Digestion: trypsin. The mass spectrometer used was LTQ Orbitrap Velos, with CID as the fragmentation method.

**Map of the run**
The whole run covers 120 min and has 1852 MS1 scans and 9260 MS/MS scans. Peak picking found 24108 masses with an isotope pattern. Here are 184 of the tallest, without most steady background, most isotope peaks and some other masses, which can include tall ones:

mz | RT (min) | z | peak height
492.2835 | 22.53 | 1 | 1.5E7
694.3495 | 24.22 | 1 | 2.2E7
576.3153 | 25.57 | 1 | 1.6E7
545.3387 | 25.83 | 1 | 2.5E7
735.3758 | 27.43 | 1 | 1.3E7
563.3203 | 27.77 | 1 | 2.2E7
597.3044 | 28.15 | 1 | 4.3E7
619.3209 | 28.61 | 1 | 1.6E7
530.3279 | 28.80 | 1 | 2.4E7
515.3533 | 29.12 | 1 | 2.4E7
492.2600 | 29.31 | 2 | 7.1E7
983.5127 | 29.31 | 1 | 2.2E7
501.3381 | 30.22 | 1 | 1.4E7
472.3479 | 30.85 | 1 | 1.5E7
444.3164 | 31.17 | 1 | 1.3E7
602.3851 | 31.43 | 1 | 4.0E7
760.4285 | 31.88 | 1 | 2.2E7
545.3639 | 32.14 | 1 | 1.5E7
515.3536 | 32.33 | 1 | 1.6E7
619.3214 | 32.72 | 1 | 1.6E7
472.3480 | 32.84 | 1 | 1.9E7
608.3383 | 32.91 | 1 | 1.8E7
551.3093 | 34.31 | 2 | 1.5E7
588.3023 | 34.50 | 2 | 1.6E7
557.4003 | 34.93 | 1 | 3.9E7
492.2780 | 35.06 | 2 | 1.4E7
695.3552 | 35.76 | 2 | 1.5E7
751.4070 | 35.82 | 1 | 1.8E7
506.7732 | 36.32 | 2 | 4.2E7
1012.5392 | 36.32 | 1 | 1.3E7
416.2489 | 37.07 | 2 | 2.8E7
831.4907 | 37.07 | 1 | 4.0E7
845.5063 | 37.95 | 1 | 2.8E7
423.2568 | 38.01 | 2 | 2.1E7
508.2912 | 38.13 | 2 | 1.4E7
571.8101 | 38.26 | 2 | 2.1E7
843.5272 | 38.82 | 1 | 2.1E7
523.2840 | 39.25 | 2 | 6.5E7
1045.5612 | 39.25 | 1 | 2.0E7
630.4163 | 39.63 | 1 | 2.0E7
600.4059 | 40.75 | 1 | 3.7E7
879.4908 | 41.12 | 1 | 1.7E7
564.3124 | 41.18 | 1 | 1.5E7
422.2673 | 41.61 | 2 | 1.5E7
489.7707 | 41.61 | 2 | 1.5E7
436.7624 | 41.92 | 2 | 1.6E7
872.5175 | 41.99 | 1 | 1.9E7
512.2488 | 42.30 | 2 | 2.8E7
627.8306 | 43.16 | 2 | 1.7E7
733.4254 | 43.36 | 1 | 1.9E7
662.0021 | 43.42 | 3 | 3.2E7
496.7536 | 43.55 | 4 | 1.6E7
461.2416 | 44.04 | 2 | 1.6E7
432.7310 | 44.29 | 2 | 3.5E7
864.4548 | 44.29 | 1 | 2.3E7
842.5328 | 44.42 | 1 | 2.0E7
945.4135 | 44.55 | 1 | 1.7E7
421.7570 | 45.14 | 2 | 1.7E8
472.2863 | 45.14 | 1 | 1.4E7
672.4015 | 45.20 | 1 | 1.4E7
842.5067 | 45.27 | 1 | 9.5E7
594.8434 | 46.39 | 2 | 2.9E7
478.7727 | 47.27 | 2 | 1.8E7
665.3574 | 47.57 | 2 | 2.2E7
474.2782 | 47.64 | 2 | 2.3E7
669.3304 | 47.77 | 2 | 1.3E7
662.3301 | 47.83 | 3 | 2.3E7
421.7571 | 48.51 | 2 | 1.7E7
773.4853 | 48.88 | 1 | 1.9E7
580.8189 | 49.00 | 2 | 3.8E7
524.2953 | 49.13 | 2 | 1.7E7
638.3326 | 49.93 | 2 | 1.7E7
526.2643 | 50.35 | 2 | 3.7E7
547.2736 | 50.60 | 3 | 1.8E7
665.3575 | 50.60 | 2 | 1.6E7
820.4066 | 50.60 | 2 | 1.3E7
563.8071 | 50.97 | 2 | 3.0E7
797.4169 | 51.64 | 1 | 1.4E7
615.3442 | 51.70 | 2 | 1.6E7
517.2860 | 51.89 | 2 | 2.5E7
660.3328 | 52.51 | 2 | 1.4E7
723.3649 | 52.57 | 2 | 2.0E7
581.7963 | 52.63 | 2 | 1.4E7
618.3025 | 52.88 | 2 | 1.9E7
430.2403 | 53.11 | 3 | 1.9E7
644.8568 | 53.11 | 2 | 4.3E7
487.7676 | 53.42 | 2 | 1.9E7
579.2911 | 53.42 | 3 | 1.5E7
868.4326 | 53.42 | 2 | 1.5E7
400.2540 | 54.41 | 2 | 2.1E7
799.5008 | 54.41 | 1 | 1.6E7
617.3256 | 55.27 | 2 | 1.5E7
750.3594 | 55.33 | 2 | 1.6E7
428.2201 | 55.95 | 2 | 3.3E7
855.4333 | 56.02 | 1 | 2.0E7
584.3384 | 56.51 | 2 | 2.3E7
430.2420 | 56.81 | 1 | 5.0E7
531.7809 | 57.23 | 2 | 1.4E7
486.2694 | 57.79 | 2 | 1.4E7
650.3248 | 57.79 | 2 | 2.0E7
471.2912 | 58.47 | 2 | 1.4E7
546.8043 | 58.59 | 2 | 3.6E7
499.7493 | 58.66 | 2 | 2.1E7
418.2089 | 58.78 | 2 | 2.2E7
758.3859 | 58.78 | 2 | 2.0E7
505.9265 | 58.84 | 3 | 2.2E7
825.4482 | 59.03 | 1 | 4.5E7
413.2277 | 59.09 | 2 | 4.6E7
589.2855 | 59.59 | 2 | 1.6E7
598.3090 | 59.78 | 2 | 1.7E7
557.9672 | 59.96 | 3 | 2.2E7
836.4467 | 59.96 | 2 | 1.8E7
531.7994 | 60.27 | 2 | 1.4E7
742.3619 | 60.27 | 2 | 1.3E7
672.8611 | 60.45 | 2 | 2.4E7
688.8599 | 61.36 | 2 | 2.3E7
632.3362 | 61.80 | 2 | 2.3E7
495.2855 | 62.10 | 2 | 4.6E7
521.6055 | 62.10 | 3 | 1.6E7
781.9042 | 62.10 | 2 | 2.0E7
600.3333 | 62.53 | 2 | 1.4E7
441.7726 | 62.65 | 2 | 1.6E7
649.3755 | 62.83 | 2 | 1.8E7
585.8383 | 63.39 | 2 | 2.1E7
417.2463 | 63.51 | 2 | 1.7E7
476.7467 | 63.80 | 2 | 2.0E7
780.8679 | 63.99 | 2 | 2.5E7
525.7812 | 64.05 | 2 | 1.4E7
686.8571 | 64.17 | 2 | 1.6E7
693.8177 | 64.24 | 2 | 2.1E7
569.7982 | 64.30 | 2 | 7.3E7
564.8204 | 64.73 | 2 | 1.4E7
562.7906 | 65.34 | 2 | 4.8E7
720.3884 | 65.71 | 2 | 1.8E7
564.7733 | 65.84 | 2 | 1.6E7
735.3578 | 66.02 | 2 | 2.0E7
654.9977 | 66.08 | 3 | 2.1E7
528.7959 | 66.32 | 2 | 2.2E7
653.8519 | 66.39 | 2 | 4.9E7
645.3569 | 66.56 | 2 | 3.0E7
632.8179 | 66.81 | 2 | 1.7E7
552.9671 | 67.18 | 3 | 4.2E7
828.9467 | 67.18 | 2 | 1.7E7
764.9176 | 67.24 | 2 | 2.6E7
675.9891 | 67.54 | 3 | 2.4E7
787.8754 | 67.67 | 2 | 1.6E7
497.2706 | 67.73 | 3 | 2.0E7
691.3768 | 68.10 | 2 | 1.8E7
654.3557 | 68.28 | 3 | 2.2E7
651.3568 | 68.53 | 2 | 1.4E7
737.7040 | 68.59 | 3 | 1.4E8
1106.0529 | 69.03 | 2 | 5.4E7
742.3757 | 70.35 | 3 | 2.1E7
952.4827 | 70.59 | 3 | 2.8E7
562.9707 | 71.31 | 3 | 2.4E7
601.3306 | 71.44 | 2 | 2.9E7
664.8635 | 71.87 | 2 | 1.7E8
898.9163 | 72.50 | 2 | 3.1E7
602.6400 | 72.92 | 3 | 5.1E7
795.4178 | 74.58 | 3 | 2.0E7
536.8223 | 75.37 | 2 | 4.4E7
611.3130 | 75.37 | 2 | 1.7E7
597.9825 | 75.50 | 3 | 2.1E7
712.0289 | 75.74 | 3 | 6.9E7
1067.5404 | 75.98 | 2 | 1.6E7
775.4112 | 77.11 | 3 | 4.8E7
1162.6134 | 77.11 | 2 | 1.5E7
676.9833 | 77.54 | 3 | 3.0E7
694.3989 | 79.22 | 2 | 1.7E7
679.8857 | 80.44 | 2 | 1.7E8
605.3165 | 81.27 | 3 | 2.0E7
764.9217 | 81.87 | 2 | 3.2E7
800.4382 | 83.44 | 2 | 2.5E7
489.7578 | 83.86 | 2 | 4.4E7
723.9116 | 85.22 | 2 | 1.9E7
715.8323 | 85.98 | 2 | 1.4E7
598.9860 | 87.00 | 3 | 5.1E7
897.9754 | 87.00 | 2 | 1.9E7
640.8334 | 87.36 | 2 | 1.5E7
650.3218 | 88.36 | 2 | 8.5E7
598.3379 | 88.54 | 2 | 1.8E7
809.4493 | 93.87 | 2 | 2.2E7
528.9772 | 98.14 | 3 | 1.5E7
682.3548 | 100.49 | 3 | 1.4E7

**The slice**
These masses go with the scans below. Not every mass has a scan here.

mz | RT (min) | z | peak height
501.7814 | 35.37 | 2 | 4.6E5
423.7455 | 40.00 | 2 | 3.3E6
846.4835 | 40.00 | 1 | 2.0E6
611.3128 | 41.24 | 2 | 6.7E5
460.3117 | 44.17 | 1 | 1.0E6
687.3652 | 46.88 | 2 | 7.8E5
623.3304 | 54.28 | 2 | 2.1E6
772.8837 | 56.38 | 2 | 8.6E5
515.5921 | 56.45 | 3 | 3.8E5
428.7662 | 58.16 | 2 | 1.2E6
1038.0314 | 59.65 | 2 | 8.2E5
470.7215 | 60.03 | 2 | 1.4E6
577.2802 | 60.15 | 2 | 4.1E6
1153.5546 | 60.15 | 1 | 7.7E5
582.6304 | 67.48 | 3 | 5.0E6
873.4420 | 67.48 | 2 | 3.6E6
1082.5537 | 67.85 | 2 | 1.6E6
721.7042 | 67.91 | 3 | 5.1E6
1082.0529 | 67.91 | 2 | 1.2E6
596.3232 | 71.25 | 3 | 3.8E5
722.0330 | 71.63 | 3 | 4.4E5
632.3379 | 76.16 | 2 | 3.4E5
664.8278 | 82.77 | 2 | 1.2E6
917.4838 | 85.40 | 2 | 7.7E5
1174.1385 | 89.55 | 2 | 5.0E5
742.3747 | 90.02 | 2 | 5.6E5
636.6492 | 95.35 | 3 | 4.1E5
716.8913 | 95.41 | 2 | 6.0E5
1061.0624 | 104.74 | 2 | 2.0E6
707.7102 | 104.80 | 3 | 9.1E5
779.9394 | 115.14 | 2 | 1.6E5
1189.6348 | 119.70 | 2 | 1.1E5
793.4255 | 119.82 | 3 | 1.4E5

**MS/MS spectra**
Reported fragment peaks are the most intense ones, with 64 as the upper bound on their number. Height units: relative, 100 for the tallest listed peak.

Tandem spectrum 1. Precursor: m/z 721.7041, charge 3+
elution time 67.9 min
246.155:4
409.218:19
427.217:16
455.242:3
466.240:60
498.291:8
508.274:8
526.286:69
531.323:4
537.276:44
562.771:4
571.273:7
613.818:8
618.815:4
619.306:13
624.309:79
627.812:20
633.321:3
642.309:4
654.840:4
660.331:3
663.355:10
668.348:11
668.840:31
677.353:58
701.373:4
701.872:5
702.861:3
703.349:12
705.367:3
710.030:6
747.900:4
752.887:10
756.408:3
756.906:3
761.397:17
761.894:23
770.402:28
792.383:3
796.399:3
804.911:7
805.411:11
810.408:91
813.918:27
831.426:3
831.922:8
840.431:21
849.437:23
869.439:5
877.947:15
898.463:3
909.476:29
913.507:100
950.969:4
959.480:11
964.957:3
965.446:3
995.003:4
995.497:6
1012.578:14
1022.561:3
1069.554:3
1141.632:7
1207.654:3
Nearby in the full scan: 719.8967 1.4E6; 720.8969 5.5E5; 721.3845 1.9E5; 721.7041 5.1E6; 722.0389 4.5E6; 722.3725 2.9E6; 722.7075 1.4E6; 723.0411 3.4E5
Sequence: QKIDNLGEAGDLVSVSAGYAR
Estimated confidence: very high, 99%
Other contenders: none in contention
Peak annotations: [(246.16, "y(2)+"), (409.22, "y(3)+"), (455.24, "y(9)++"), (466.24, "y(4)+"), (537.28, "y(5)+"), (571.27, "b(11)++"), (618.82, "b(12)-H2O++"), (619.31, "b(12)-NH3++"), (624.31, "y(6)+"), (627.81, "b(12)++"), (633.32, "y(13)++"), (668.35, "b(13)-H2O++"), (668.84, "b(13)-NH3++"), (677.35, "b(13)++"), (705.37, "y(7)-H2O+"), (761.40, "b(15)-H2O++"), (761.89, "b(15)-NH3++"), (770.40, "b(15)++"), (804.91, "b(16)-H2O++"), (805.41, "b(16)-NH3++"), (810.41, "y(8)+"), (813.92, "b(16)++"), (840.43, "b(17)-H2O++"), (849.44, "b(17)++"), (869.44, "b(18)-NH3++"), (877.95, "b(18)++"), (898.46, "b(8)+"), (909.48, "y(9)+"), (950.97, "b(19)-NH3++"), (959.48, "b(19)++"), (995.00, "b(20)++"), (995.50, "b(20)++ isotope"), (1022.56, "y(10)+")]

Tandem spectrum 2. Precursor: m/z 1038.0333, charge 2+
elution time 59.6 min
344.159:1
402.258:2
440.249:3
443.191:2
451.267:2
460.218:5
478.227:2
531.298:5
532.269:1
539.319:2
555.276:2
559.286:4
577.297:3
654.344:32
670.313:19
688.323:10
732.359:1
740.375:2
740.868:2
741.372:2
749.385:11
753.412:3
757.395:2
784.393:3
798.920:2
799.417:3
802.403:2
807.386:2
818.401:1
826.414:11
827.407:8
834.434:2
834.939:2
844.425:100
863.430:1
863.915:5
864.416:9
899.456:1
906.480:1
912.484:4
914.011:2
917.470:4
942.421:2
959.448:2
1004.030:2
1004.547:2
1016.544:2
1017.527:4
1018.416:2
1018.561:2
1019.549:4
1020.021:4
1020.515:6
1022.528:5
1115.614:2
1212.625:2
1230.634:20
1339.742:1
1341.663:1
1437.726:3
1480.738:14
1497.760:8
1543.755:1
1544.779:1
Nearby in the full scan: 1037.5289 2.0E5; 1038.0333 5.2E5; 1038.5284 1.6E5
Sequence: SYGVAVPSGVVVDSPEEARR as its M+1 isotope
Estimated confidence: very high, 99%
Other contenders: none in contention
Peak annotations: [(402.26, "y(3)+"), (440.25, "int. PSGVV"), (460.22, "b(5)-H2O+"), (478.23, "b(5)+"), (531.30, "y(4)+"), (539.32, "int. PSGVVV"), (559.29, "b(6)-H2O+"), (577.30, "b(6)+"), (740.38, "y(6)-NH3+"), (740.87, "y(14)-NH3++"), (741.37, "y(14)-NH3++ isotope"), (749.39, "y(14)++"), (757.40, "y(6)+"), (798.92, "y(15)++"), (799.42, "y(15)++ isotope"), (818.40, "b(9)+"), (826.41, "y(7)-H2O+"), (827.41, "y(7)-NH3+"), (834.43, "y(16)++"), (834.94, "y(16)++ isotope"), (844.43, "y(7)+"), (899.46, "b(10)-H2O+"), (912.48, "y(18)++"), (917.47, "b(10)+"), (942.42, "y(8)-NH3+"), (959.45, "y(8)+"), (1016.54, "b(11)+"), (1115.61, "b(12)+"), (1212.63, "b(13)-H2O+"), (1230.63, "b(13)+"), (1480.74, "y(14)-NH3+"), (1497.76, "y(14)+"), (1543.76, "b(16)+")]

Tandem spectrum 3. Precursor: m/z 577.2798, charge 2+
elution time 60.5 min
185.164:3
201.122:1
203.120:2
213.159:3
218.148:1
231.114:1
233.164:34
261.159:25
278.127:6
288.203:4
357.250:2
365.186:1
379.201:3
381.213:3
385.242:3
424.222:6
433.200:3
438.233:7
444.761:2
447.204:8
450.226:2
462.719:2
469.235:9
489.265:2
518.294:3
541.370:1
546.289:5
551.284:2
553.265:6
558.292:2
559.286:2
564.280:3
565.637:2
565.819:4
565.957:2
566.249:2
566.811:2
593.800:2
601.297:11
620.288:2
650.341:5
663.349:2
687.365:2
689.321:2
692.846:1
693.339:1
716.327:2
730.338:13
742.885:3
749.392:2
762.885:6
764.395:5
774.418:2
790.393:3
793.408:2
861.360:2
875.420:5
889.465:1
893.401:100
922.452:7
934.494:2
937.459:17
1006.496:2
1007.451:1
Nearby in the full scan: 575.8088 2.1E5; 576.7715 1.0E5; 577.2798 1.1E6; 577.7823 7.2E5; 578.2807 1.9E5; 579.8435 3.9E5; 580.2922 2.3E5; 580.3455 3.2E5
Sequence: FLYEYGYAK
Estimated confidence: very high, 99%
Other contenders: none in contention
Peak annotations: [(201.12, "y(2)-NH3+"), (218.15, "y(2)+"), (233.16, "a(2)+"), (261.16, "b(2)+"), (381.21, "y(3)+"), (424.22, "b(3)+"), (438.23, "y(4)+"), (447.20, "y(7)++"), (553.27, "b(4)+"), (601.30, "y(5)+"), (716.33, "b(5)+"), (730.34, "y(6)+"), (893.40, "y(7)+"), (1007.45, "b(8)+")]

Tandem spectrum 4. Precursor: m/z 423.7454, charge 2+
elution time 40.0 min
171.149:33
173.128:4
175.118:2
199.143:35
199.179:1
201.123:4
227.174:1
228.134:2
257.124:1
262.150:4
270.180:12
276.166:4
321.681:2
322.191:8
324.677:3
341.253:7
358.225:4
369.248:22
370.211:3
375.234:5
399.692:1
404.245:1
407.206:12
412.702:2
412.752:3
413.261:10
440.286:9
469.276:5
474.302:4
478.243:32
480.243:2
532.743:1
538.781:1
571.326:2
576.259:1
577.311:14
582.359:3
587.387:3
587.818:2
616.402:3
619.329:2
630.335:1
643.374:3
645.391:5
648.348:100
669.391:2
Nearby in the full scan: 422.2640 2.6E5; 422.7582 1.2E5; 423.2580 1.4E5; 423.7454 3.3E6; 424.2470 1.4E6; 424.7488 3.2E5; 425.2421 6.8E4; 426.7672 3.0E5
Sequence: VVAVAMTR
Estimated confidence: very high, 99%
Other contenders: none in contention
Peak annotations: [(171.15, "a(2)+"), (175.12, "y(1)+"), (199.14, "b(2)+"), (270.18, "b(3)+"), (276.17, "y(2)+"), (324.68, "y(6)++"), (341.25, "a(4)+"), (369.25, "b(4)+"), (407.21, "y(3)+"), (440.29, "b(5)+"), (478.24, "y(4)+"), (571.33, "b(6)+"), (577.31, "y(5)+"), (630.34, "y(6)-H2O+"), (648.35, "y(6)+")]

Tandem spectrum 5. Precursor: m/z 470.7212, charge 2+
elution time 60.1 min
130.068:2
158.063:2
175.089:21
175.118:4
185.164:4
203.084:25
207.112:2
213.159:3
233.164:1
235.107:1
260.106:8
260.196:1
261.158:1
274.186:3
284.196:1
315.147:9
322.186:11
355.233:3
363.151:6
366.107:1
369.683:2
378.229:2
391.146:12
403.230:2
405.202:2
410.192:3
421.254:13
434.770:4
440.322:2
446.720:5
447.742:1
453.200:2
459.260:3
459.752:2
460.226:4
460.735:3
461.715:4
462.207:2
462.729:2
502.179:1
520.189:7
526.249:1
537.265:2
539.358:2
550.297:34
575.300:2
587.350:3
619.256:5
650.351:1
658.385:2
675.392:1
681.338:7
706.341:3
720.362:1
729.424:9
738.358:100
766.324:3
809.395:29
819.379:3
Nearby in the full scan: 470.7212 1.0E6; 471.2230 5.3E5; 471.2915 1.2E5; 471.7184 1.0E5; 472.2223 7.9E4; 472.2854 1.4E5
Sequence: MAGMEVFR
Estimated confidence: very high, 99%
Other contenders: none in contention
Peak annotations: [(175.09, "a(2)+"), (175.12, "y(1)+"), (203.08, "b(2)+"), (260.11, "b(3)+"), (322.19, "y(2)+"), (363.15, "a(4)+"), (369.68, "y(6)++"), (391.15, "b(4)+"), (405.20, "y(7)++"), (421.25, "y(3)+"), (461.72, "precursor-H2O++"), (462.21, "precursor-NH3++"), (502.18, "b(5)-H2O+"), (520.19, "b(5)+"), (550.30, "y(4)+"), (619.26, "b(6)+"), (681.34, "y(5)+"), (738.36, "y(6)+"), (766.32, "b(7)+"), (809.40, "y(7)+")]

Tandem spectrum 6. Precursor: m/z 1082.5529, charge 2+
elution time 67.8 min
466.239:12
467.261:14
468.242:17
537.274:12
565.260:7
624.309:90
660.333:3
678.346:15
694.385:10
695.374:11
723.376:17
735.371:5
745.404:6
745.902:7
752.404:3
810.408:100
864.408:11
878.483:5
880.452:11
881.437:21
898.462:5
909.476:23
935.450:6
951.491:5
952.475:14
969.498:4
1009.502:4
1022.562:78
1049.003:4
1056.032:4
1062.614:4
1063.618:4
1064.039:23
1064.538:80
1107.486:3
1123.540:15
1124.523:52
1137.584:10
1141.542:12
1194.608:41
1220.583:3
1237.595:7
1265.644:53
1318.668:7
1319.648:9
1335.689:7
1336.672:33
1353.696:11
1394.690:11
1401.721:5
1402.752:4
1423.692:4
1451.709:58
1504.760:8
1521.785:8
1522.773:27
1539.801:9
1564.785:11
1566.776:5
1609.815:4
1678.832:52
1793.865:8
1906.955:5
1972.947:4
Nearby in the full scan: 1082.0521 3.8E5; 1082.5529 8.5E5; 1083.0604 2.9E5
Sequence: QKIDNLGEAGDLVSVSAGYAR as its M+1 isotope
Estimated confidence: very high, 99%
Other contenders: none in contention
Peak annotations: [(466.24, "y(4)+"), (467.26, "b(4)-H2O+"), (468.24, "b(4)-NH3+"), (537.27, "y(5)+"), (624.31, "y(6)+"), (694.39, "b(6)-H2O+"), (695.37, "b(6)-NH3+"), (723.38, "y(7)+"), (810.41, "y(8)+"), (880.45, "b(8)-H2O+"), (881.44, "b(8)-NH3+"), (898.46, "b(8)+"), (909.48, "y(9)+"), (951.49, "b(9)-H2O+"), (952.48, "b(9)-NH3+"), (969.50, "b(9)+"), (1009.50, "b(10)-NH3+"), (1022.56, "y(10)+"), (1123.54, "b(11)-H2O+"), (1124.52, "b(11)-NH3+"), (1137.58, "y(11)+"), (1141.54, "b(11)+"), (1194.61, "y(12)+"), (1237.60, "b(12)-NH3+"), (1265.64, "y(13)+"), (1335.69, "b(13)-H2O+"), (1336.67, "b(13)-NH3+"), (1353.70, "b(13)+"), (1394.69, "y(14)+"), (1423.69, "b(14)-NH3+"), (1451.71, "y(15)+"), (1521.79, "b(15)-H2O+"), (1522.77, "b(15)-NH3+"), (1539.80, "b(15)+"), (1564.79, "y(16)+"), (1609.82, "b(16)-NH3+"), (1678.83, "y(17)+"), (1793.87, "y(18)+"), (1906.96, "y(19)+")]

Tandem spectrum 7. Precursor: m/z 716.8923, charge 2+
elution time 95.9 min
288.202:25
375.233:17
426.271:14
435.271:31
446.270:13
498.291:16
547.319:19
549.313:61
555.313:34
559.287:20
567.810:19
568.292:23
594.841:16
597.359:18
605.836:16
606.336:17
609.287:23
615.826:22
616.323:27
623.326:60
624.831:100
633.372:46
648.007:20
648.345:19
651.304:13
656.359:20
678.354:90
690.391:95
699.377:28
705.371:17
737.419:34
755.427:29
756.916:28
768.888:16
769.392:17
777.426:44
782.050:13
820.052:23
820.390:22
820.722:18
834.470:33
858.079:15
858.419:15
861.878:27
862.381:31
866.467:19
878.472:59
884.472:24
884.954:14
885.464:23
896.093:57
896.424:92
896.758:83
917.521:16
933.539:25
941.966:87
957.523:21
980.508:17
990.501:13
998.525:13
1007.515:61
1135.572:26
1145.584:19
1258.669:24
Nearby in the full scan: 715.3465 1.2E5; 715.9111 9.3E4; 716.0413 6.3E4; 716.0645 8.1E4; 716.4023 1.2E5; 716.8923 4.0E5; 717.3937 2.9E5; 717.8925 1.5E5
Sequence: ALLQETVENFLR
Estimated confidence: very high, 99%
Other contenders: none in contention
Peak annotations: [(288.20, "y(2)+"), (426.27, "b(4)+"), (435.27, "y(3)+"), (549.31, "y(4)+"), (555.31, "b(5)+"), (559.29, "y(9)-H2O++"), (568.29, "y(9)++"), (615.83, "y(10)-H2O++"), (616.32, "y(10)-NH3++"), (624.83, "y(10)++"), (656.36, "b(6)+"), (678.35, "y(5)+"), (737.42, "b(7)-H2O+"), (755.43, "b(7)+"), (777.43, "y(6)+"), (866.47, "b(8)-H2O+"), (878.47, "y(7)+"), (884.47, "b(8)+"), (980.51, "b(9)-H2O+"), (1007.52, "y(8)+"), (1135.57, "y(9)+"), (1145.58, "b(10)+"), (1258.67, "b(11)+")]

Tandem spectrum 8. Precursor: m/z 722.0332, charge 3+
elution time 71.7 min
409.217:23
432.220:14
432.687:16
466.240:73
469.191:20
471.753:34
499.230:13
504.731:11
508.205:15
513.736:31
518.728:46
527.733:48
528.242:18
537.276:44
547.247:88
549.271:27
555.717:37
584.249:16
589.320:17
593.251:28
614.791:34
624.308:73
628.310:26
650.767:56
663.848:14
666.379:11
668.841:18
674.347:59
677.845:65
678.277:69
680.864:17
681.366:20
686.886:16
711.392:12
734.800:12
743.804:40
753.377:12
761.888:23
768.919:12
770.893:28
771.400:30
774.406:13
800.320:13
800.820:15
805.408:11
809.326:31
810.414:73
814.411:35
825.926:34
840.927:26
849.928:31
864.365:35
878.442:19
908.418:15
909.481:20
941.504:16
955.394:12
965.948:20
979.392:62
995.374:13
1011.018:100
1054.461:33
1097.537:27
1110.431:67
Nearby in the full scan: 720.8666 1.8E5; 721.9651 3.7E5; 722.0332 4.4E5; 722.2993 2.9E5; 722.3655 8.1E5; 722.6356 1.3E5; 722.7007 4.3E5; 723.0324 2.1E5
Against scan 1, this peptide measures about 0.99 Da heavier. The peaks in common include that scan's y(3)+, y(4)+, y(5)+, y(6)+, y(8)+ and y(9)+. Shifted by that mass, divided by the ion's charge: that scan's b(12)++ to 628.31, b(13)++ to 677.85, b(15)++ to 770.89, b(16)++ to 814.41, b(17)++ to 849.93.
Sequence: QKIDN(deam)LGEAGDLVSVSAGYAR
Estimated confidence: low, 60%
Other contenders: Q(deam)KIDNLGEAGDLVSVSAGYAR (very low, 15%)
Localization is not certain.
Peak annotations (first sequence): [(409.22, "y(3)+"), (466.24, "y(4)+"), (537.28, "y(5)+"), (624.31, "y(6)+"), (628.31, "b(12)++"), (668.84, "b(13)-H2O++"), (677.85, "b(13)++"), (753.38, "b(7)-NH3+"), (761.89, "b(15)-H2O++"), (770.89, "b(15)++"), (771.40, "b(15)++ isotope"), (805.41, "b(16)-H2O++"), (810.41, "y(8)+"), (814.41, "b(16)++"), (840.93, "b(17)-H2O++"), (849.93, "b(17)++"), (878.44, "b(18)++"), (909.48, "y(9)+")]

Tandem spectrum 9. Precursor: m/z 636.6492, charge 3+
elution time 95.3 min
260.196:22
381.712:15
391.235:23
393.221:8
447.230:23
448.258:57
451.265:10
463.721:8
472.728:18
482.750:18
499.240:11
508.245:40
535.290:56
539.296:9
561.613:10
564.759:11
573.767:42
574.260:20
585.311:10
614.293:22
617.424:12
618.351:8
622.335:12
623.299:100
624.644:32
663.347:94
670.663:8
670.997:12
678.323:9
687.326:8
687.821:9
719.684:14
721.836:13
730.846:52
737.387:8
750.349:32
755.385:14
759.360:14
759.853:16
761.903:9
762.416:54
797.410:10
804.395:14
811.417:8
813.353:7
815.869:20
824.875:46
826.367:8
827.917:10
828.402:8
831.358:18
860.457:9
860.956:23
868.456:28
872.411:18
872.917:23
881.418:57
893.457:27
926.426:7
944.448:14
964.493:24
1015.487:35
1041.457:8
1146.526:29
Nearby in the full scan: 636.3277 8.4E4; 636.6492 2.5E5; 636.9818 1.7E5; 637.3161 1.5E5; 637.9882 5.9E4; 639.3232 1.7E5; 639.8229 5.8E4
Sequence: AGTAGMQ(deam)NVLAMVQSGMIK
Estimated confidence: low, 50%
Other contenders: AGTAGMQN(deam)VLAMVQSGMIK (low, 45%)
Localization is not certain.
Peak annotations (first sequence): [(260.20, "y(2)+"), (381.71, "y(7)++"), (391.24, "y(3)+"), (447.23, "y(8)++"), (448.26, "y(4)+"), (482.75, "y(9)++"), (535.29, "y(5)+"), (539.30, "y(10)++"), (663.35, "y(6)+"), (762.42, "y(7)+"), (804.40, "y(15)++"), (813.35, "b(9)-H2O+"), (831.36, "b(9)+"), (893.46, "y(8)+"), (944.45, "b(10)+"), (964.49, "y(9)+"), (1015.49, "b(11)+"), (1146.53, "b(12)+")]

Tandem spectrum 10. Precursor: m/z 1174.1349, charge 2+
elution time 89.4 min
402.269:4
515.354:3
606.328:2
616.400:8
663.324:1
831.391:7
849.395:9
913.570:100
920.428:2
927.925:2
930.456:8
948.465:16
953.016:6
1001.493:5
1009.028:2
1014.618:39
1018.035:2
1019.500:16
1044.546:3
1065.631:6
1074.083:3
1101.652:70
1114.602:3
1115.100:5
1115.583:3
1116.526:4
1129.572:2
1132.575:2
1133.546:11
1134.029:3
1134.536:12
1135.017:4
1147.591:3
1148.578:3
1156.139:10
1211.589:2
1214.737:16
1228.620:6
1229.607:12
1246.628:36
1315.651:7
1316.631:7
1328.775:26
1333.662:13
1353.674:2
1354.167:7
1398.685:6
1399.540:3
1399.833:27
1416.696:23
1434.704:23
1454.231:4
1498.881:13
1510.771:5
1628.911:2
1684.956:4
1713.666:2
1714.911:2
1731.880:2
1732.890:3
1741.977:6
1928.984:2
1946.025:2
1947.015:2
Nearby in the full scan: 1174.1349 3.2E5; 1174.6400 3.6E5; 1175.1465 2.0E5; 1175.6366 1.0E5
Sequence: VTLEYGGEVANLSTPSLTIAALK
Estimated confidence: very high, 99%
Other contenders: none in contention
Peak annotations: [(402.27, "y(4)+"), (515.35, "y(5)+"), (616.40, "y(6)+"), (663.32, "b(6)+"), (831.39, "b(8)-H2O+"), (849.40, "b(8)+"), (913.57, "y(9)+"), (930.46, "b(9)-H2O+"), (948.47, "b(9)+"), (953.02, "y(19)++"), (1001.49, "b(10)-H2O+"), (1009.03, "y(20)-NH3++"), (1014.62, "y(10)+"), (1019.50, "b(10)+"), (1074.08, "y(21)++"), (1101.65, "y(11)+"), (1115.58, "y(22)-H2O++"), (1116.53, "b(11)-NH3+"), (1133.55, "b(11)+"), (1214.74, "y(12)+"), (1228.62, "b(12)-H2O+"), (1229.61, "b(12)-NH3+"), (1246.63, "b(12)+"), (1315.65, "b(13)-H2O+"), (1316.63, "b(13)-NH3+"), (1328.78, "y(13)+"), (1333.66, "b(13)+"), (1399.83, "y(14)+"), (1416.70, "b(14)-H2O+"), (1434.70, "b(14)+"), (1498.88, "y(15)+"), (1684.96, "y(17)+"), (1731.88, "b(17)+"), (1732.89, "b(17)+ isotope"), (1741.98, "y(18)+"), (1928.98, "b(19)-NH3+"), (1946.03, "b(19)+"), (1947.02, "b(19)+ isotope")]

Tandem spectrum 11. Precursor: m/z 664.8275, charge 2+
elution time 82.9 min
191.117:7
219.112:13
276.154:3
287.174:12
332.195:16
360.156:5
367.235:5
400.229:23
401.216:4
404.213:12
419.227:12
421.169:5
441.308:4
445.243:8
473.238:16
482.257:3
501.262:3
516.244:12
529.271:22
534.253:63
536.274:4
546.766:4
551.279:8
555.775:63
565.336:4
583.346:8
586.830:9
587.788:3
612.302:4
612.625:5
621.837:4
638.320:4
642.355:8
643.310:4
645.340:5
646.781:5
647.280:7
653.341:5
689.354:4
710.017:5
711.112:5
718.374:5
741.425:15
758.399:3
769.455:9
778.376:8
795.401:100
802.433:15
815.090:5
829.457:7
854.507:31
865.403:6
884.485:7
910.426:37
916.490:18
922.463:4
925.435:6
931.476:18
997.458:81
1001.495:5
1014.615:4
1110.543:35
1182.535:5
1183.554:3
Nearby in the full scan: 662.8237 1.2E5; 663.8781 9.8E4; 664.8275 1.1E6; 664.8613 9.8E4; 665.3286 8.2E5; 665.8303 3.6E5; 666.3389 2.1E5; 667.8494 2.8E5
Sequence: FAISN(deam)PFFGAEK
Estimated confidence: very high, 99%
Other contenders: none in contention
Peak annotations: [(191.12, "a(2)+"), (219.11, "b(2)+"), (276.15, "y(2)+"), (332.20, "b(3)+"), (360.16, "int. N(deam)PF"), (401.22, "b(4)-H2O+"), (404.21, "y(4)+"), (419.23, "b(4)+"), (516.24, "b(5)-H2O+"), (534.25, "b(5)+"), (546.77, "y(10)-H2O++"), (551.28, "y(5)+"), (555.78, "y(10)++"), (778.38, "b(7)+"), (795.40, "y(7)+"), (910.43, "y(8)+"), (925.44, "b(8)+"), (997.46, "y(9)+"), (1110.54, "y(10)+"), (1182.54, "b(11)+")]

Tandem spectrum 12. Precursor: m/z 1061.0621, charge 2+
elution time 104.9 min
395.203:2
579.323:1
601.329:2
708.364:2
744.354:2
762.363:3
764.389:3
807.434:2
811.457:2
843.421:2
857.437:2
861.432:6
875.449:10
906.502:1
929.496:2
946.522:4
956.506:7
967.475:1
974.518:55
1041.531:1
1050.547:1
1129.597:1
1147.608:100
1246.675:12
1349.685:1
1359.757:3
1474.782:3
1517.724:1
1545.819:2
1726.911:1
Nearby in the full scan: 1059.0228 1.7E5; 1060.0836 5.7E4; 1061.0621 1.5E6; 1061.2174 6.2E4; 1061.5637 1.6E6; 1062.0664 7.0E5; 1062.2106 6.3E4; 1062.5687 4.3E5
Sequence: LGLYEADLVPGSVVEALYGR
Estimated confidence: very high, 99%
Other contenders: none in contention
Peak annotations: [(395.20, "y(3)+"), (579.32, "y(5)+"), (708.36, "y(6)+"), (744.35, "b(7)-H2O+"), (762.36, "b(7)+"), (807.43, "y(7)+"), (857.44, "b(8)-H2O+"), (875.45, "b(8)+"), (906.50, "y(8)+"), (946.52, "a(9)+"), (956.51, "b(9)-H2O+"), (974.52, "b(9)+"), (1050.55, "y(10)+"), (1129.60, "y(11)-H2O+"), (1147.61, "y(11)+"), (1246.68, "y(12)+"), (1359.76, "y(13)+"), (1474.78, "y(14)+"), (1545.82, "y(15)+"), (1726.91, "b(17)+")]

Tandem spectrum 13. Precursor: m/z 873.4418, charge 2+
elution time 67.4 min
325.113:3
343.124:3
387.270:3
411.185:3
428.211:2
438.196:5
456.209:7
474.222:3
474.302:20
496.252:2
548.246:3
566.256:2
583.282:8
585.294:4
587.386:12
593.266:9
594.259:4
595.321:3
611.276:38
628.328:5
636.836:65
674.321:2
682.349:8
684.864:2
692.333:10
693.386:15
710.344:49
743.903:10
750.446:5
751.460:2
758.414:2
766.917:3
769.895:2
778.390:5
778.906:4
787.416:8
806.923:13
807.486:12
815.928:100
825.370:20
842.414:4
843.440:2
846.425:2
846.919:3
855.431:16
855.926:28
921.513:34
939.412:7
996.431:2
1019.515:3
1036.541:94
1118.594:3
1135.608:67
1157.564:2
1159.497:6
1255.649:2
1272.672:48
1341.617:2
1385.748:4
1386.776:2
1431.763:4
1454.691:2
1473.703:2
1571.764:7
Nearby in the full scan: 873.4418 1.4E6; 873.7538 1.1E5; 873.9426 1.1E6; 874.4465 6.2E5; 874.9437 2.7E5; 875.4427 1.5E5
Sequence: DGSTLHVDNGYISLVR
Estimated confidence: very high, 99%
Other contenders: none in contention
Peak annotations: [(343.12, "b(4)-H2O+"), (387.27, "y(3)+"), (456.21, "b(5)-H2O+"), (474.22, "b(5)+"), (474.30, "y(4)+"), (583.28, "a(6)+"), (587.39, "y(5)+"), (593.27, "b(6)-H2O+"), (611.28, "b(6)+"), (628.33, "y(11)-NH3++"), (636.84, "y(11)++"), (682.35, "a(7)+"), (684.86, "y(12)-NH3++"), (692.33, "b(7)-H2O+"), (710.34, "b(7)+"), (743.90, "y(13)++"), (750.45, "y(6)+"), (778.91, "y(14)-NH3++"), (787.42, "y(14)++"), (806.92, "y(15)-H2O++"), (815.93, "y(15)++"), (825.37, "b(8)+"), (921.51, "y(8)+"), (939.41, "b(9)+"), (996.43, "b(10)+"), (1019.52, "y(9)-NH3+"), (1036.54, "y(9)+"), (1135.61, "y(10)+"), (1159.50, "b(11)+"), (1255.65, "y(11)-NH3+"), (1272.67, "y(11)+"), (1385.75, "y(12)+"), (1454.69, "b(14)-H2O+"), (1571.76, "b(15)+")]

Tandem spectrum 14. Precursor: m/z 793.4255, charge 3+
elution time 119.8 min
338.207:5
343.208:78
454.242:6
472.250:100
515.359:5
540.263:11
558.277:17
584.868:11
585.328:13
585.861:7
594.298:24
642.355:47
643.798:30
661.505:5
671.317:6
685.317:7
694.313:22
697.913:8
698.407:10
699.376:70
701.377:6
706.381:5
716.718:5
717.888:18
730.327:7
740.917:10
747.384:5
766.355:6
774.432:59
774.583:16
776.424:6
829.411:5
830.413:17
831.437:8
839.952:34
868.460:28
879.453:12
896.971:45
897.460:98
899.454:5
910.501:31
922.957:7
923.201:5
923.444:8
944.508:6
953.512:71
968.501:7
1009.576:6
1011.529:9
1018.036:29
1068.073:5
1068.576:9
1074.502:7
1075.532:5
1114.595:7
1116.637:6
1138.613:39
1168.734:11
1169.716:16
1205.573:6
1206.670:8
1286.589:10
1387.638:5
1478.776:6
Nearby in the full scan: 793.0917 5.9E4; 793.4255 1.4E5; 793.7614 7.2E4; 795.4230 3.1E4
Sequence: EILSDPEIPLVVELMGGLEPAR as its M+1 isotope
Estimated confidence: very high, 99%
Other contenders: none in contention
Peak annotations: [(338.21, "b(3)-H2O+"), (343.21, "y(3)+"), (454.24, "y(4)-H2O+"), (472.25, "y(4)+"), (540.26, "b(5)-H2O+"), (558.28, "b(5)+"), (585.33, "y(5)+"), (642.36, "y(6)+"), (699.38, "y(7)+"), (740.92, "y(14)++"), (766.36, "b(7)-H2O+"), (830.41, "y(8)+"), (897.46, "b(8)+"), (910.50, "y(17)++"), (1011.53, "y(19)++"), (1068.07, "y(20)++"), (1068.58, "y(20)++ isotope")]

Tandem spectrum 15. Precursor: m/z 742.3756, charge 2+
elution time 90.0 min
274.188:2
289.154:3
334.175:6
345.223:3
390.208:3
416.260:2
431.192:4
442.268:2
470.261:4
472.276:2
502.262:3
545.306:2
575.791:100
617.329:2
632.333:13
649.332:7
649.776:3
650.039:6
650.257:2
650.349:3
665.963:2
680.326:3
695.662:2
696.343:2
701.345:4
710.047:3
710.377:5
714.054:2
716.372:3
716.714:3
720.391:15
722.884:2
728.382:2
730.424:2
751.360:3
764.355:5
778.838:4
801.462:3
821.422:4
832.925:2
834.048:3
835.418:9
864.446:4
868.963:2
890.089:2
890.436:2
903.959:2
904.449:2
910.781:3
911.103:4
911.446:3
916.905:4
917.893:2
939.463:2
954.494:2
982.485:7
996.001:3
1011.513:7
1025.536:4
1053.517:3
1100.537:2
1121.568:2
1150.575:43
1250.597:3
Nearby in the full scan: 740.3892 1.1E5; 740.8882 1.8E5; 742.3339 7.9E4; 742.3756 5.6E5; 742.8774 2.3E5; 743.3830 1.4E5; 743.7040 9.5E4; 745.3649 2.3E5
Sequence: YGLPAFDPLFESK
Estimated confidence: very high, 99%
Other contenders: none in contention
Peak annotations: [(334.18, "b(3)+"), (431.19, "int. PAFD"), (502.26, "b(5)+"), (575.79, "y(10)++"), (632.33, "y(11)++"), (649.33, "b(6)+"), (720.39, "y(6)+"), (764.36, "b(7)+"), (835.42, "y(7)+"), (982.49, "y(8)+"), (1053.52, "y(9)+"), (1121.57, "b(10)+"), (1150.58, "y(10)+"), (1250.60, "b(11)+")]

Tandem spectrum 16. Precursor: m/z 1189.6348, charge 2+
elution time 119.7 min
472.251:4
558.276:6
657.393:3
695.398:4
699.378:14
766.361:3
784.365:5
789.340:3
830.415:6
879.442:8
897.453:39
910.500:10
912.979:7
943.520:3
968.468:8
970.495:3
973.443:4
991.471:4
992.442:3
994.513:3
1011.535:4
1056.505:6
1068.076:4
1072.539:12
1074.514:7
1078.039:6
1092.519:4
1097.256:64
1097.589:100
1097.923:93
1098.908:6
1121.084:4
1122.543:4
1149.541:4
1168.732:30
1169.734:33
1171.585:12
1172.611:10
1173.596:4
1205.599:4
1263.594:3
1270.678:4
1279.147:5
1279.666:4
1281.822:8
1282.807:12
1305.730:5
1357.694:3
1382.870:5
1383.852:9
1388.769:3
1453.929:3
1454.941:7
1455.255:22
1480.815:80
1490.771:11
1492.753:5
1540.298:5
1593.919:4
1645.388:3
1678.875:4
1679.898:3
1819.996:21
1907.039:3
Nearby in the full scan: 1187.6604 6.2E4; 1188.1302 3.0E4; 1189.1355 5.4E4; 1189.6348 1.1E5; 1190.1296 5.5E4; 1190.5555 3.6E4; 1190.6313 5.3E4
Sequence: EILSDPEIPLVVELMGGLEPAR as its M+1 isotope
Estimated confidence: very high, 98%
Other contenders: none in contention
Peak annotations: [(472.25, "y(4)+"), (558.28, "b(5)+"), (699.38, "y(7)+"), (766.36, "b(7)-H2O+"), (784.37, "b(7)+"), (830.42, "y(8)+"), (879.44, "b(8)-H2O+"), (897.45, "b(8)+"), (910.50, "y(17)++"), (994.51, "b(9)+"), (1011.54, "y(19)++"), (1068.08, "y(20)++"), (1072.54, "y(10)+"), (1270.68, "y(12)+"), (1305.73, "b(12)+"), (1480.82, "y(14)+"), (1593.92, "y(15)+"), (1678.88, "b(15)+"), (1820.00, "y(17)+")]

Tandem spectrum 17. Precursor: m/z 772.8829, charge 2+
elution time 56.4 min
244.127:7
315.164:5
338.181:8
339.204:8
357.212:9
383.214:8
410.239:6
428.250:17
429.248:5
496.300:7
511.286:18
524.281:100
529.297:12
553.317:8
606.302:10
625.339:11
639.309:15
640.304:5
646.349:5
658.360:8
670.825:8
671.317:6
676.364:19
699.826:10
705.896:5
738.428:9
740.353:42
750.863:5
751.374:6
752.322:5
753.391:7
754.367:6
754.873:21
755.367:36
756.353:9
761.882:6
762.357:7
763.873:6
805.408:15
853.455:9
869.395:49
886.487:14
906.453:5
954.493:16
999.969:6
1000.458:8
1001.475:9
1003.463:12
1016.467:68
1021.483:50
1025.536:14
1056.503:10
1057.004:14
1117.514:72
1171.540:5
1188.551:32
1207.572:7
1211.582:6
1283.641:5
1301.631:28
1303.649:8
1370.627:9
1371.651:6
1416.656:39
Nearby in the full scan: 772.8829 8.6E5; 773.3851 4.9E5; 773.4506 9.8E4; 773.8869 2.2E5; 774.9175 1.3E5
Sequence: KDLATFETDSVYR
Estimated confidence: very high, 99%
Other contenders: none in contention
Peak annotations: [(244.13, "b(2)+"), (338.18, "y(2)+"), (339.20, "b(3)-H2O+"), (357.21, "b(3)+"), (410.24, "b(4)-H2O+"), (428.25, "b(4)+"), (511.29, "b(5)-H2O+"), (524.28, "y(4)+"), (529.30, "b(5)+"), (639.31, "y(5)+"), (658.36, "b(6)-H2O+"), (676.36, "b(6)+"), (699.83, "y(12)-H2O++"), (740.35, "y(6)+"), (763.87, "precursor-H2O++"), (805.41, "b(7)+"), (869.40, "y(7)+"), (906.45, "b(8)+"), (1003.46, "b(9)-H2O+"), (1016.47, "y(8)+"), (1021.48, "b(9)+"), (1117.51, "y(9)+"), (1188.55, "y(10)+"), (1207.57, "b(11)+"), (1301.63, "y(11)+"), (1370.63, "b(12)+"), (1416.66, "y(12)+")]

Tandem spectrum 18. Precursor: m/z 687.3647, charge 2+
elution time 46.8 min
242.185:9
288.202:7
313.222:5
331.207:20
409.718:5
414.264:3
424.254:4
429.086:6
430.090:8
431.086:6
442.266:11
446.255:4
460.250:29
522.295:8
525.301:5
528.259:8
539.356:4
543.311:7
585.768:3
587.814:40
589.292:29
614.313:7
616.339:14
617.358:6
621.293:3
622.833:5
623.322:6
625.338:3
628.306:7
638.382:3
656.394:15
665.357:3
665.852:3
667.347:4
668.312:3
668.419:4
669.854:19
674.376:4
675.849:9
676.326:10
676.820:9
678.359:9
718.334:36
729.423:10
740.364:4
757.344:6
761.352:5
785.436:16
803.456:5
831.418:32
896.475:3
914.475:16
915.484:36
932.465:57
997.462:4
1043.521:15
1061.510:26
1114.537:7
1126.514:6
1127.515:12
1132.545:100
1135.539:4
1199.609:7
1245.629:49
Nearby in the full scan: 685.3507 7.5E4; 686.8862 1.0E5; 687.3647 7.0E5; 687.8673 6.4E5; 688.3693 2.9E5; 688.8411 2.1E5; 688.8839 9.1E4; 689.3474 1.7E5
Sequence: KIAETLEQ(deam)EGVR
Estimated confidence: very high, 99%
Other contenders: none in contention
Peak annotations: [(242.19, "b(2)+"), (313.22, "b(3)+"), (331.21, "y(3)+"), (424.25, "b(4)-H2O+"), (442.27, "b(4)+"), (460.25, "y(4)+"), (525.30, "b(5)-H2O+"), (543.31, "b(5)+"), (589.29, "y(5)+"), (614.31, "y(11)-H2O++"), (623.32, "y(11)++"), (638.38, "b(6)-H2O+"), (656.39, "b(6)+"), (678.36, "precursor-H2O++"), (718.33, "y(6)+"), (785.44, "b(7)+"), (831.42, "y(7)+"), (896.48, "b(8)-H2O+"), (914.48, "b(8)+"), (932.47, "y(8)+"), (1043.52, "b(9)+"), (1061.51, "y(9)+"), (1114.54, "y(10)-H2O+"), (1132.55, "y(10)+"), (1199.61, "b(11)+"), (1245.63, "y(11)+")]

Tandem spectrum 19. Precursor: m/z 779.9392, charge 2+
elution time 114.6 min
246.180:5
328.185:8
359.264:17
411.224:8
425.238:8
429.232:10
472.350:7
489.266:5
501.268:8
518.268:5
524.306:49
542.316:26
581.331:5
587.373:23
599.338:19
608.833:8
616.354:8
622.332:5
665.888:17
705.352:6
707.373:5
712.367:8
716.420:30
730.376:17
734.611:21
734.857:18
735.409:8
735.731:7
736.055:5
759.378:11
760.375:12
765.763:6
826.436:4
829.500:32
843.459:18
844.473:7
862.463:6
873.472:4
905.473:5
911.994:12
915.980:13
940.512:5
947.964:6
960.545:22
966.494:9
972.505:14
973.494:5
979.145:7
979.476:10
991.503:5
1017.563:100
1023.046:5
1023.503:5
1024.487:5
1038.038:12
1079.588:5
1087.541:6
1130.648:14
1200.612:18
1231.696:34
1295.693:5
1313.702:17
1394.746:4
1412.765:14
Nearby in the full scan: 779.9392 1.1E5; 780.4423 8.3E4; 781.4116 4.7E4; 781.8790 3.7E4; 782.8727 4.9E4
Sequence: DLVTLGMIEDLIVK
Estimated confidence: very high, 99%
Other contenders: none in contention
Peak annotations: [(246.18, "y(2)+"), (328.19, "b(3)+"), (359.26, "y(3)+"), (411.22, "b(4)-H2O+"), (429.23, "b(4)+"), (472.35, "y(4)+"), (524.31, "b(5)-H2O+"), (542.32, "b(5)+"), (581.33, "b(6)-H2O+"), (587.37, "y(5)+"), (599.34, "b(6)+"), (616.35, "y(11)++"), (665.89, "y(12)++"), (712.37, "b(7)-H2O+"), (716.42, "y(6)+"), (730.38, "b(7)+"), (829.50, "y(7)+"), (843.46, "b(8)+"), (960.55, "y(8)+"), (972.51, "b(9)+"), (1017.56, "y(9)+"), (1087.54, "b(10)+"), (1130.65, "y(10)+"), (1200.61, "b(11)+"), (1231.70, "y(11)+"), (1295.69, "b(12)-H2O+"), (1313.70, "b(12)+"), (1394.75, "b(13)-H2O+"), (1412.77, "b(13)+")]

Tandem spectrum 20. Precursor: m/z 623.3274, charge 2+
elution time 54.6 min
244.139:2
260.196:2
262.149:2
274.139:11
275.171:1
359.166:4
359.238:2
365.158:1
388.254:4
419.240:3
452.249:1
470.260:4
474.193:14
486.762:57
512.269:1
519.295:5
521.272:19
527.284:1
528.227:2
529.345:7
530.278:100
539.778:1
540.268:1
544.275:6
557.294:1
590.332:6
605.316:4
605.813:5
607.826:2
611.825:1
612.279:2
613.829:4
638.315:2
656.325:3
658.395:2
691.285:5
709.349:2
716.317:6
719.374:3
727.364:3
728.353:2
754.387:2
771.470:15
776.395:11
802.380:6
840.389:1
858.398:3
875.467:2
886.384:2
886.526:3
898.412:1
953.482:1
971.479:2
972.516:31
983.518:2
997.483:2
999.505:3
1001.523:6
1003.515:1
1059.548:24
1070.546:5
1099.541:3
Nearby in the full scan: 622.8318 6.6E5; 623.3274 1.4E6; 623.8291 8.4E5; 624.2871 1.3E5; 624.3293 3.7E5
Sequence: SVSPVGEAMLQK
Estimated confidence: very high, 99%
Other contenders: none in contention
Peak annotations: [(274.14, "b(3)+"), (275.17, "y(2)+"), (388.25, "y(3)+"), (452.25, "b(5)-H2O+"), (470.26, "b(5)+"), (486.76, "y(9)++"), (519.30, "y(4)+"), (521.27, "y(10)-H2O++"), (527.28, "b(6)+"), (530.28, "y(10)++"), (590.33, "y(5)+"), (638.32, "b(7)-H2O+"), (656.33, "b(7)+"), (709.35, "b(8)-H2O+"), (719.37, "y(6)+"), (727.36, "b(8)+"), (776.40, "y(7)+"), (840.39, "b(9)-H2O+"), (858.40, "b(9)+"), (875.47, "y(8)+"), (953.48, "b(10)-H2O+"), (971.48, "b(10)+"), (972.52, "y(9)+"), (1059.55, "y(10)+"), (1099.54, "b(11)+")]

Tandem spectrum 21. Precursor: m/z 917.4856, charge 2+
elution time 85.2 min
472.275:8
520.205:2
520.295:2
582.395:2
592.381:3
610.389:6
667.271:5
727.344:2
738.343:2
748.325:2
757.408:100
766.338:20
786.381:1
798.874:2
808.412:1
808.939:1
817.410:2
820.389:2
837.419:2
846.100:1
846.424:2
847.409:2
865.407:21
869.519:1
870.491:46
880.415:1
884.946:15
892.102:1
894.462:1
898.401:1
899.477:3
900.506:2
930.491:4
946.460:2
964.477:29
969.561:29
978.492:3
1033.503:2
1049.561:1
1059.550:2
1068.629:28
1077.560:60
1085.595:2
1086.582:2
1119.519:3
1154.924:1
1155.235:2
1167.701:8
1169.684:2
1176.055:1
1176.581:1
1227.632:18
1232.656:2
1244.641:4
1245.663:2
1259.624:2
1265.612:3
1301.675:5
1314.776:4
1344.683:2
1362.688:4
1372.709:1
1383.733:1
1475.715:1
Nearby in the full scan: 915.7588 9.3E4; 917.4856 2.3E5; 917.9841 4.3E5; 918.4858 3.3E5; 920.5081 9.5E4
Sequence: FGGEEFVVVLPSTPIDK
Estimated confidence: high, 90%
Other contenders: none in contention
Peak annotations: [(472.28, "y(4)+"), (520.21, "b(5)+"), (667.27, "b(6)+"), (738.34, "a(7)+"), (748.33, "b(7)-H2O+"), (757.41, "y(7)+"), (766.34, "b(7)+"), (837.42, "a(8)+"), (865.41, "b(8)+"), (870.49, "y(8)+"), (946.46, "b(9)-H2O+"), (964.48, "b(9)+"), (969.56, "y(9)+"), (1049.56, "a(10)+"), (1059.55, "b(10)-H2O+"), (1068.63, "y(10)+"), (1077.56, "b(10)+"), (1167.70, "y(11)+"), (1314.78, "y(12)+"), (1344.68, "b(13)-H2O+"), (1362.69, "b(13)+")]

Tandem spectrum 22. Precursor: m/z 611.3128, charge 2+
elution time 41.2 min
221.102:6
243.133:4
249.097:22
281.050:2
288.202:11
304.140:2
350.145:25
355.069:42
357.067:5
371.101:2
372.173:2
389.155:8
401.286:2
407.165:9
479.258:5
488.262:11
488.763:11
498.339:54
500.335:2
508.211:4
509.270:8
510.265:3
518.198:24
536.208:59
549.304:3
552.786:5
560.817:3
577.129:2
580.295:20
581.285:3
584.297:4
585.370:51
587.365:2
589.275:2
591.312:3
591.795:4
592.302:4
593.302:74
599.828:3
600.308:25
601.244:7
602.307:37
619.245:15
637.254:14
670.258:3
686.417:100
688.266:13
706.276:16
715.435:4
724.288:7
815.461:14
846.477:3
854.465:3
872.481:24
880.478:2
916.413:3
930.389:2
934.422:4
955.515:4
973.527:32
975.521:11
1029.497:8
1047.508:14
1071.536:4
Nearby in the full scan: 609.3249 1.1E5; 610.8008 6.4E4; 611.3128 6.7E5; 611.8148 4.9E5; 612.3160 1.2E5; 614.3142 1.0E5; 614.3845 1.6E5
Sequence: (pyro)-QHTGETSPIIR
Estimated confidence: very high, 99%
Other contenders: none in contention
Peak annotations: [(221.10, "a(2)+"), (249.10, "b(2)+"), (288.20, "y(2)+"), (350.15, "b(3)+"), (389.16, "b(4)-H2O+"), (401.29, "y(3)+"), (407.17, "b(4)+"), (498.34, "y(4)+"), (508.21, "a(5)+"), (518.20, "b(5)-H2O+"), (536.21, "b(5)+"), (585.37, "y(5)+"), (602.31, "precursor-H2O++"), (619.25, "b(6)-H2O+"), (637.25, "b(6)+"), (686.42, "y(6)+"), (706.28, "b(7)-H2O+"), (724.29, "b(7)+"), (815.46, "y(7)+"), (854.47, "y(8)-H2O+"), (872.48, "y(8)+"), (916.41, "b(9)-H2O+"), (934.42, "b(9)+"), (955.52, "y(9)-H2O+"), (973.53, "y(9)+"), (1029.50, "b(10)-H2O+"), (1047.51, "b(10)+")]

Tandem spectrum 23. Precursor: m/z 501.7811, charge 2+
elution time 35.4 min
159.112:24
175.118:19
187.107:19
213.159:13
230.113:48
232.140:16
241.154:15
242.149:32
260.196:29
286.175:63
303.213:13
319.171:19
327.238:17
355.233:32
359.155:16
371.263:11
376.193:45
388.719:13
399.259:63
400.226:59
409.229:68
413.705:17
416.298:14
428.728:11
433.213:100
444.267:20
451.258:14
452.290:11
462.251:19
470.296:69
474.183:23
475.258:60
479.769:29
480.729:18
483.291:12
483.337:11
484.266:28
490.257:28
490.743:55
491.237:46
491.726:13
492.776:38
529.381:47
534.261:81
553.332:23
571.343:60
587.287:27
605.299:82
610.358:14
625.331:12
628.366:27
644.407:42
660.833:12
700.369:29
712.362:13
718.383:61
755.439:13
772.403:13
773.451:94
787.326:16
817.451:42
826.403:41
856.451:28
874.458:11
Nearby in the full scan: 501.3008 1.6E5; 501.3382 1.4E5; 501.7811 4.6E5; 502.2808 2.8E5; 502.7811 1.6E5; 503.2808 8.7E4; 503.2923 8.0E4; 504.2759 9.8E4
Sequence: TQEDLLRK
Estimated confidence: very high, 98%
Other contenders: none in contention
Peak annotations: [(230.11, "b(2)+"), (303.21, "y(2)+"), (359.16, "b(3)+"), (416.30, "y(3)+"), (428.73, "b(7)++"), (451.26, "y(7)++"), (474.18, "b(4)+"), (492.78, "precursor-H2O++"), (529.38, "y(4)+"), (644.41, "y(5)+"), (755.44, "y(6)-H2O+"), (773.45, "y(6)+"), (856.45, "b(7)+")]

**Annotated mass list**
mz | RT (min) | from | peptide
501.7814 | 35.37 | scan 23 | TQEDLLRK
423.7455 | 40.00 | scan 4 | VVAVAMTR
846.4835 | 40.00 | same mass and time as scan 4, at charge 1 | VVAVAMTR
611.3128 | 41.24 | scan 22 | (pyro)-QHTGETSPIIR
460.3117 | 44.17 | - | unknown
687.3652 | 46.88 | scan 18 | KIAETLEQ(deam)EGVR
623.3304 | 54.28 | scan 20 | SVSPVGEAMLQK
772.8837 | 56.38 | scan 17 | KDLATFETDSVYR
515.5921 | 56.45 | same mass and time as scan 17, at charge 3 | KDLATFETDSVYR
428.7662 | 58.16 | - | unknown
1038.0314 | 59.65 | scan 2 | SYGVAVPSGVVVDSPEEARR as its M+1 isotope
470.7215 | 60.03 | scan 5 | MAGMEVFR
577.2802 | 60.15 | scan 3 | FLYEYGYAK
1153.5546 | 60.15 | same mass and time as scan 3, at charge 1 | FLYEYGYAK
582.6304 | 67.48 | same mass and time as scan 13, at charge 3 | DGSTLHVDNGYISLVR
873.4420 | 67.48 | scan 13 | DGSTLHVDNGYISLVR
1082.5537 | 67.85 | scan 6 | QKIDNLGEAGDLVSVSAGYAR as its M+1 isotope
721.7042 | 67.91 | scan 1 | QKIDNLGEAGDLVSVSAGYAR
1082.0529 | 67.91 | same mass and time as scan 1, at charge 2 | QKIDNLGEAGDLVSVSAGYAR
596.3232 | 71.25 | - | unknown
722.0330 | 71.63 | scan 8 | QKIDN(deam)LGEAGDLVSVSAGYAR (uncertain)
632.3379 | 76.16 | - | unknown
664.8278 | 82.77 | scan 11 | FAISN(deam)PFFGAEK
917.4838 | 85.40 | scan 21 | FGGEEFVVVLPSTPIDK
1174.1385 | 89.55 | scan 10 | VTLEYGGEVANLSTPSLTIAALK
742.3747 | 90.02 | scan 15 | YGLPAFDPLFESK
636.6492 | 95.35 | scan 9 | AGTAGMQ(deam)NVLAMVQSGMIK (site uncertain)
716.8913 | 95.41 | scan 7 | ALLQETVENFLR
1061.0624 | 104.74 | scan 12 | LGLYEADLVPGSVVEALYGR
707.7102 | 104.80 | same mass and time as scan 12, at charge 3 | LGLYEADLVPGSVVEALYGR
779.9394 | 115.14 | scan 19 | DLVTLGMIEDLIVK
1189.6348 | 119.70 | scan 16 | EILSDPEIPLVVELMGGLEPAR as its M+1 isotope
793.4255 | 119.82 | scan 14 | EILSDPEIPLVVELMGGLEPAR as its M+1 isotope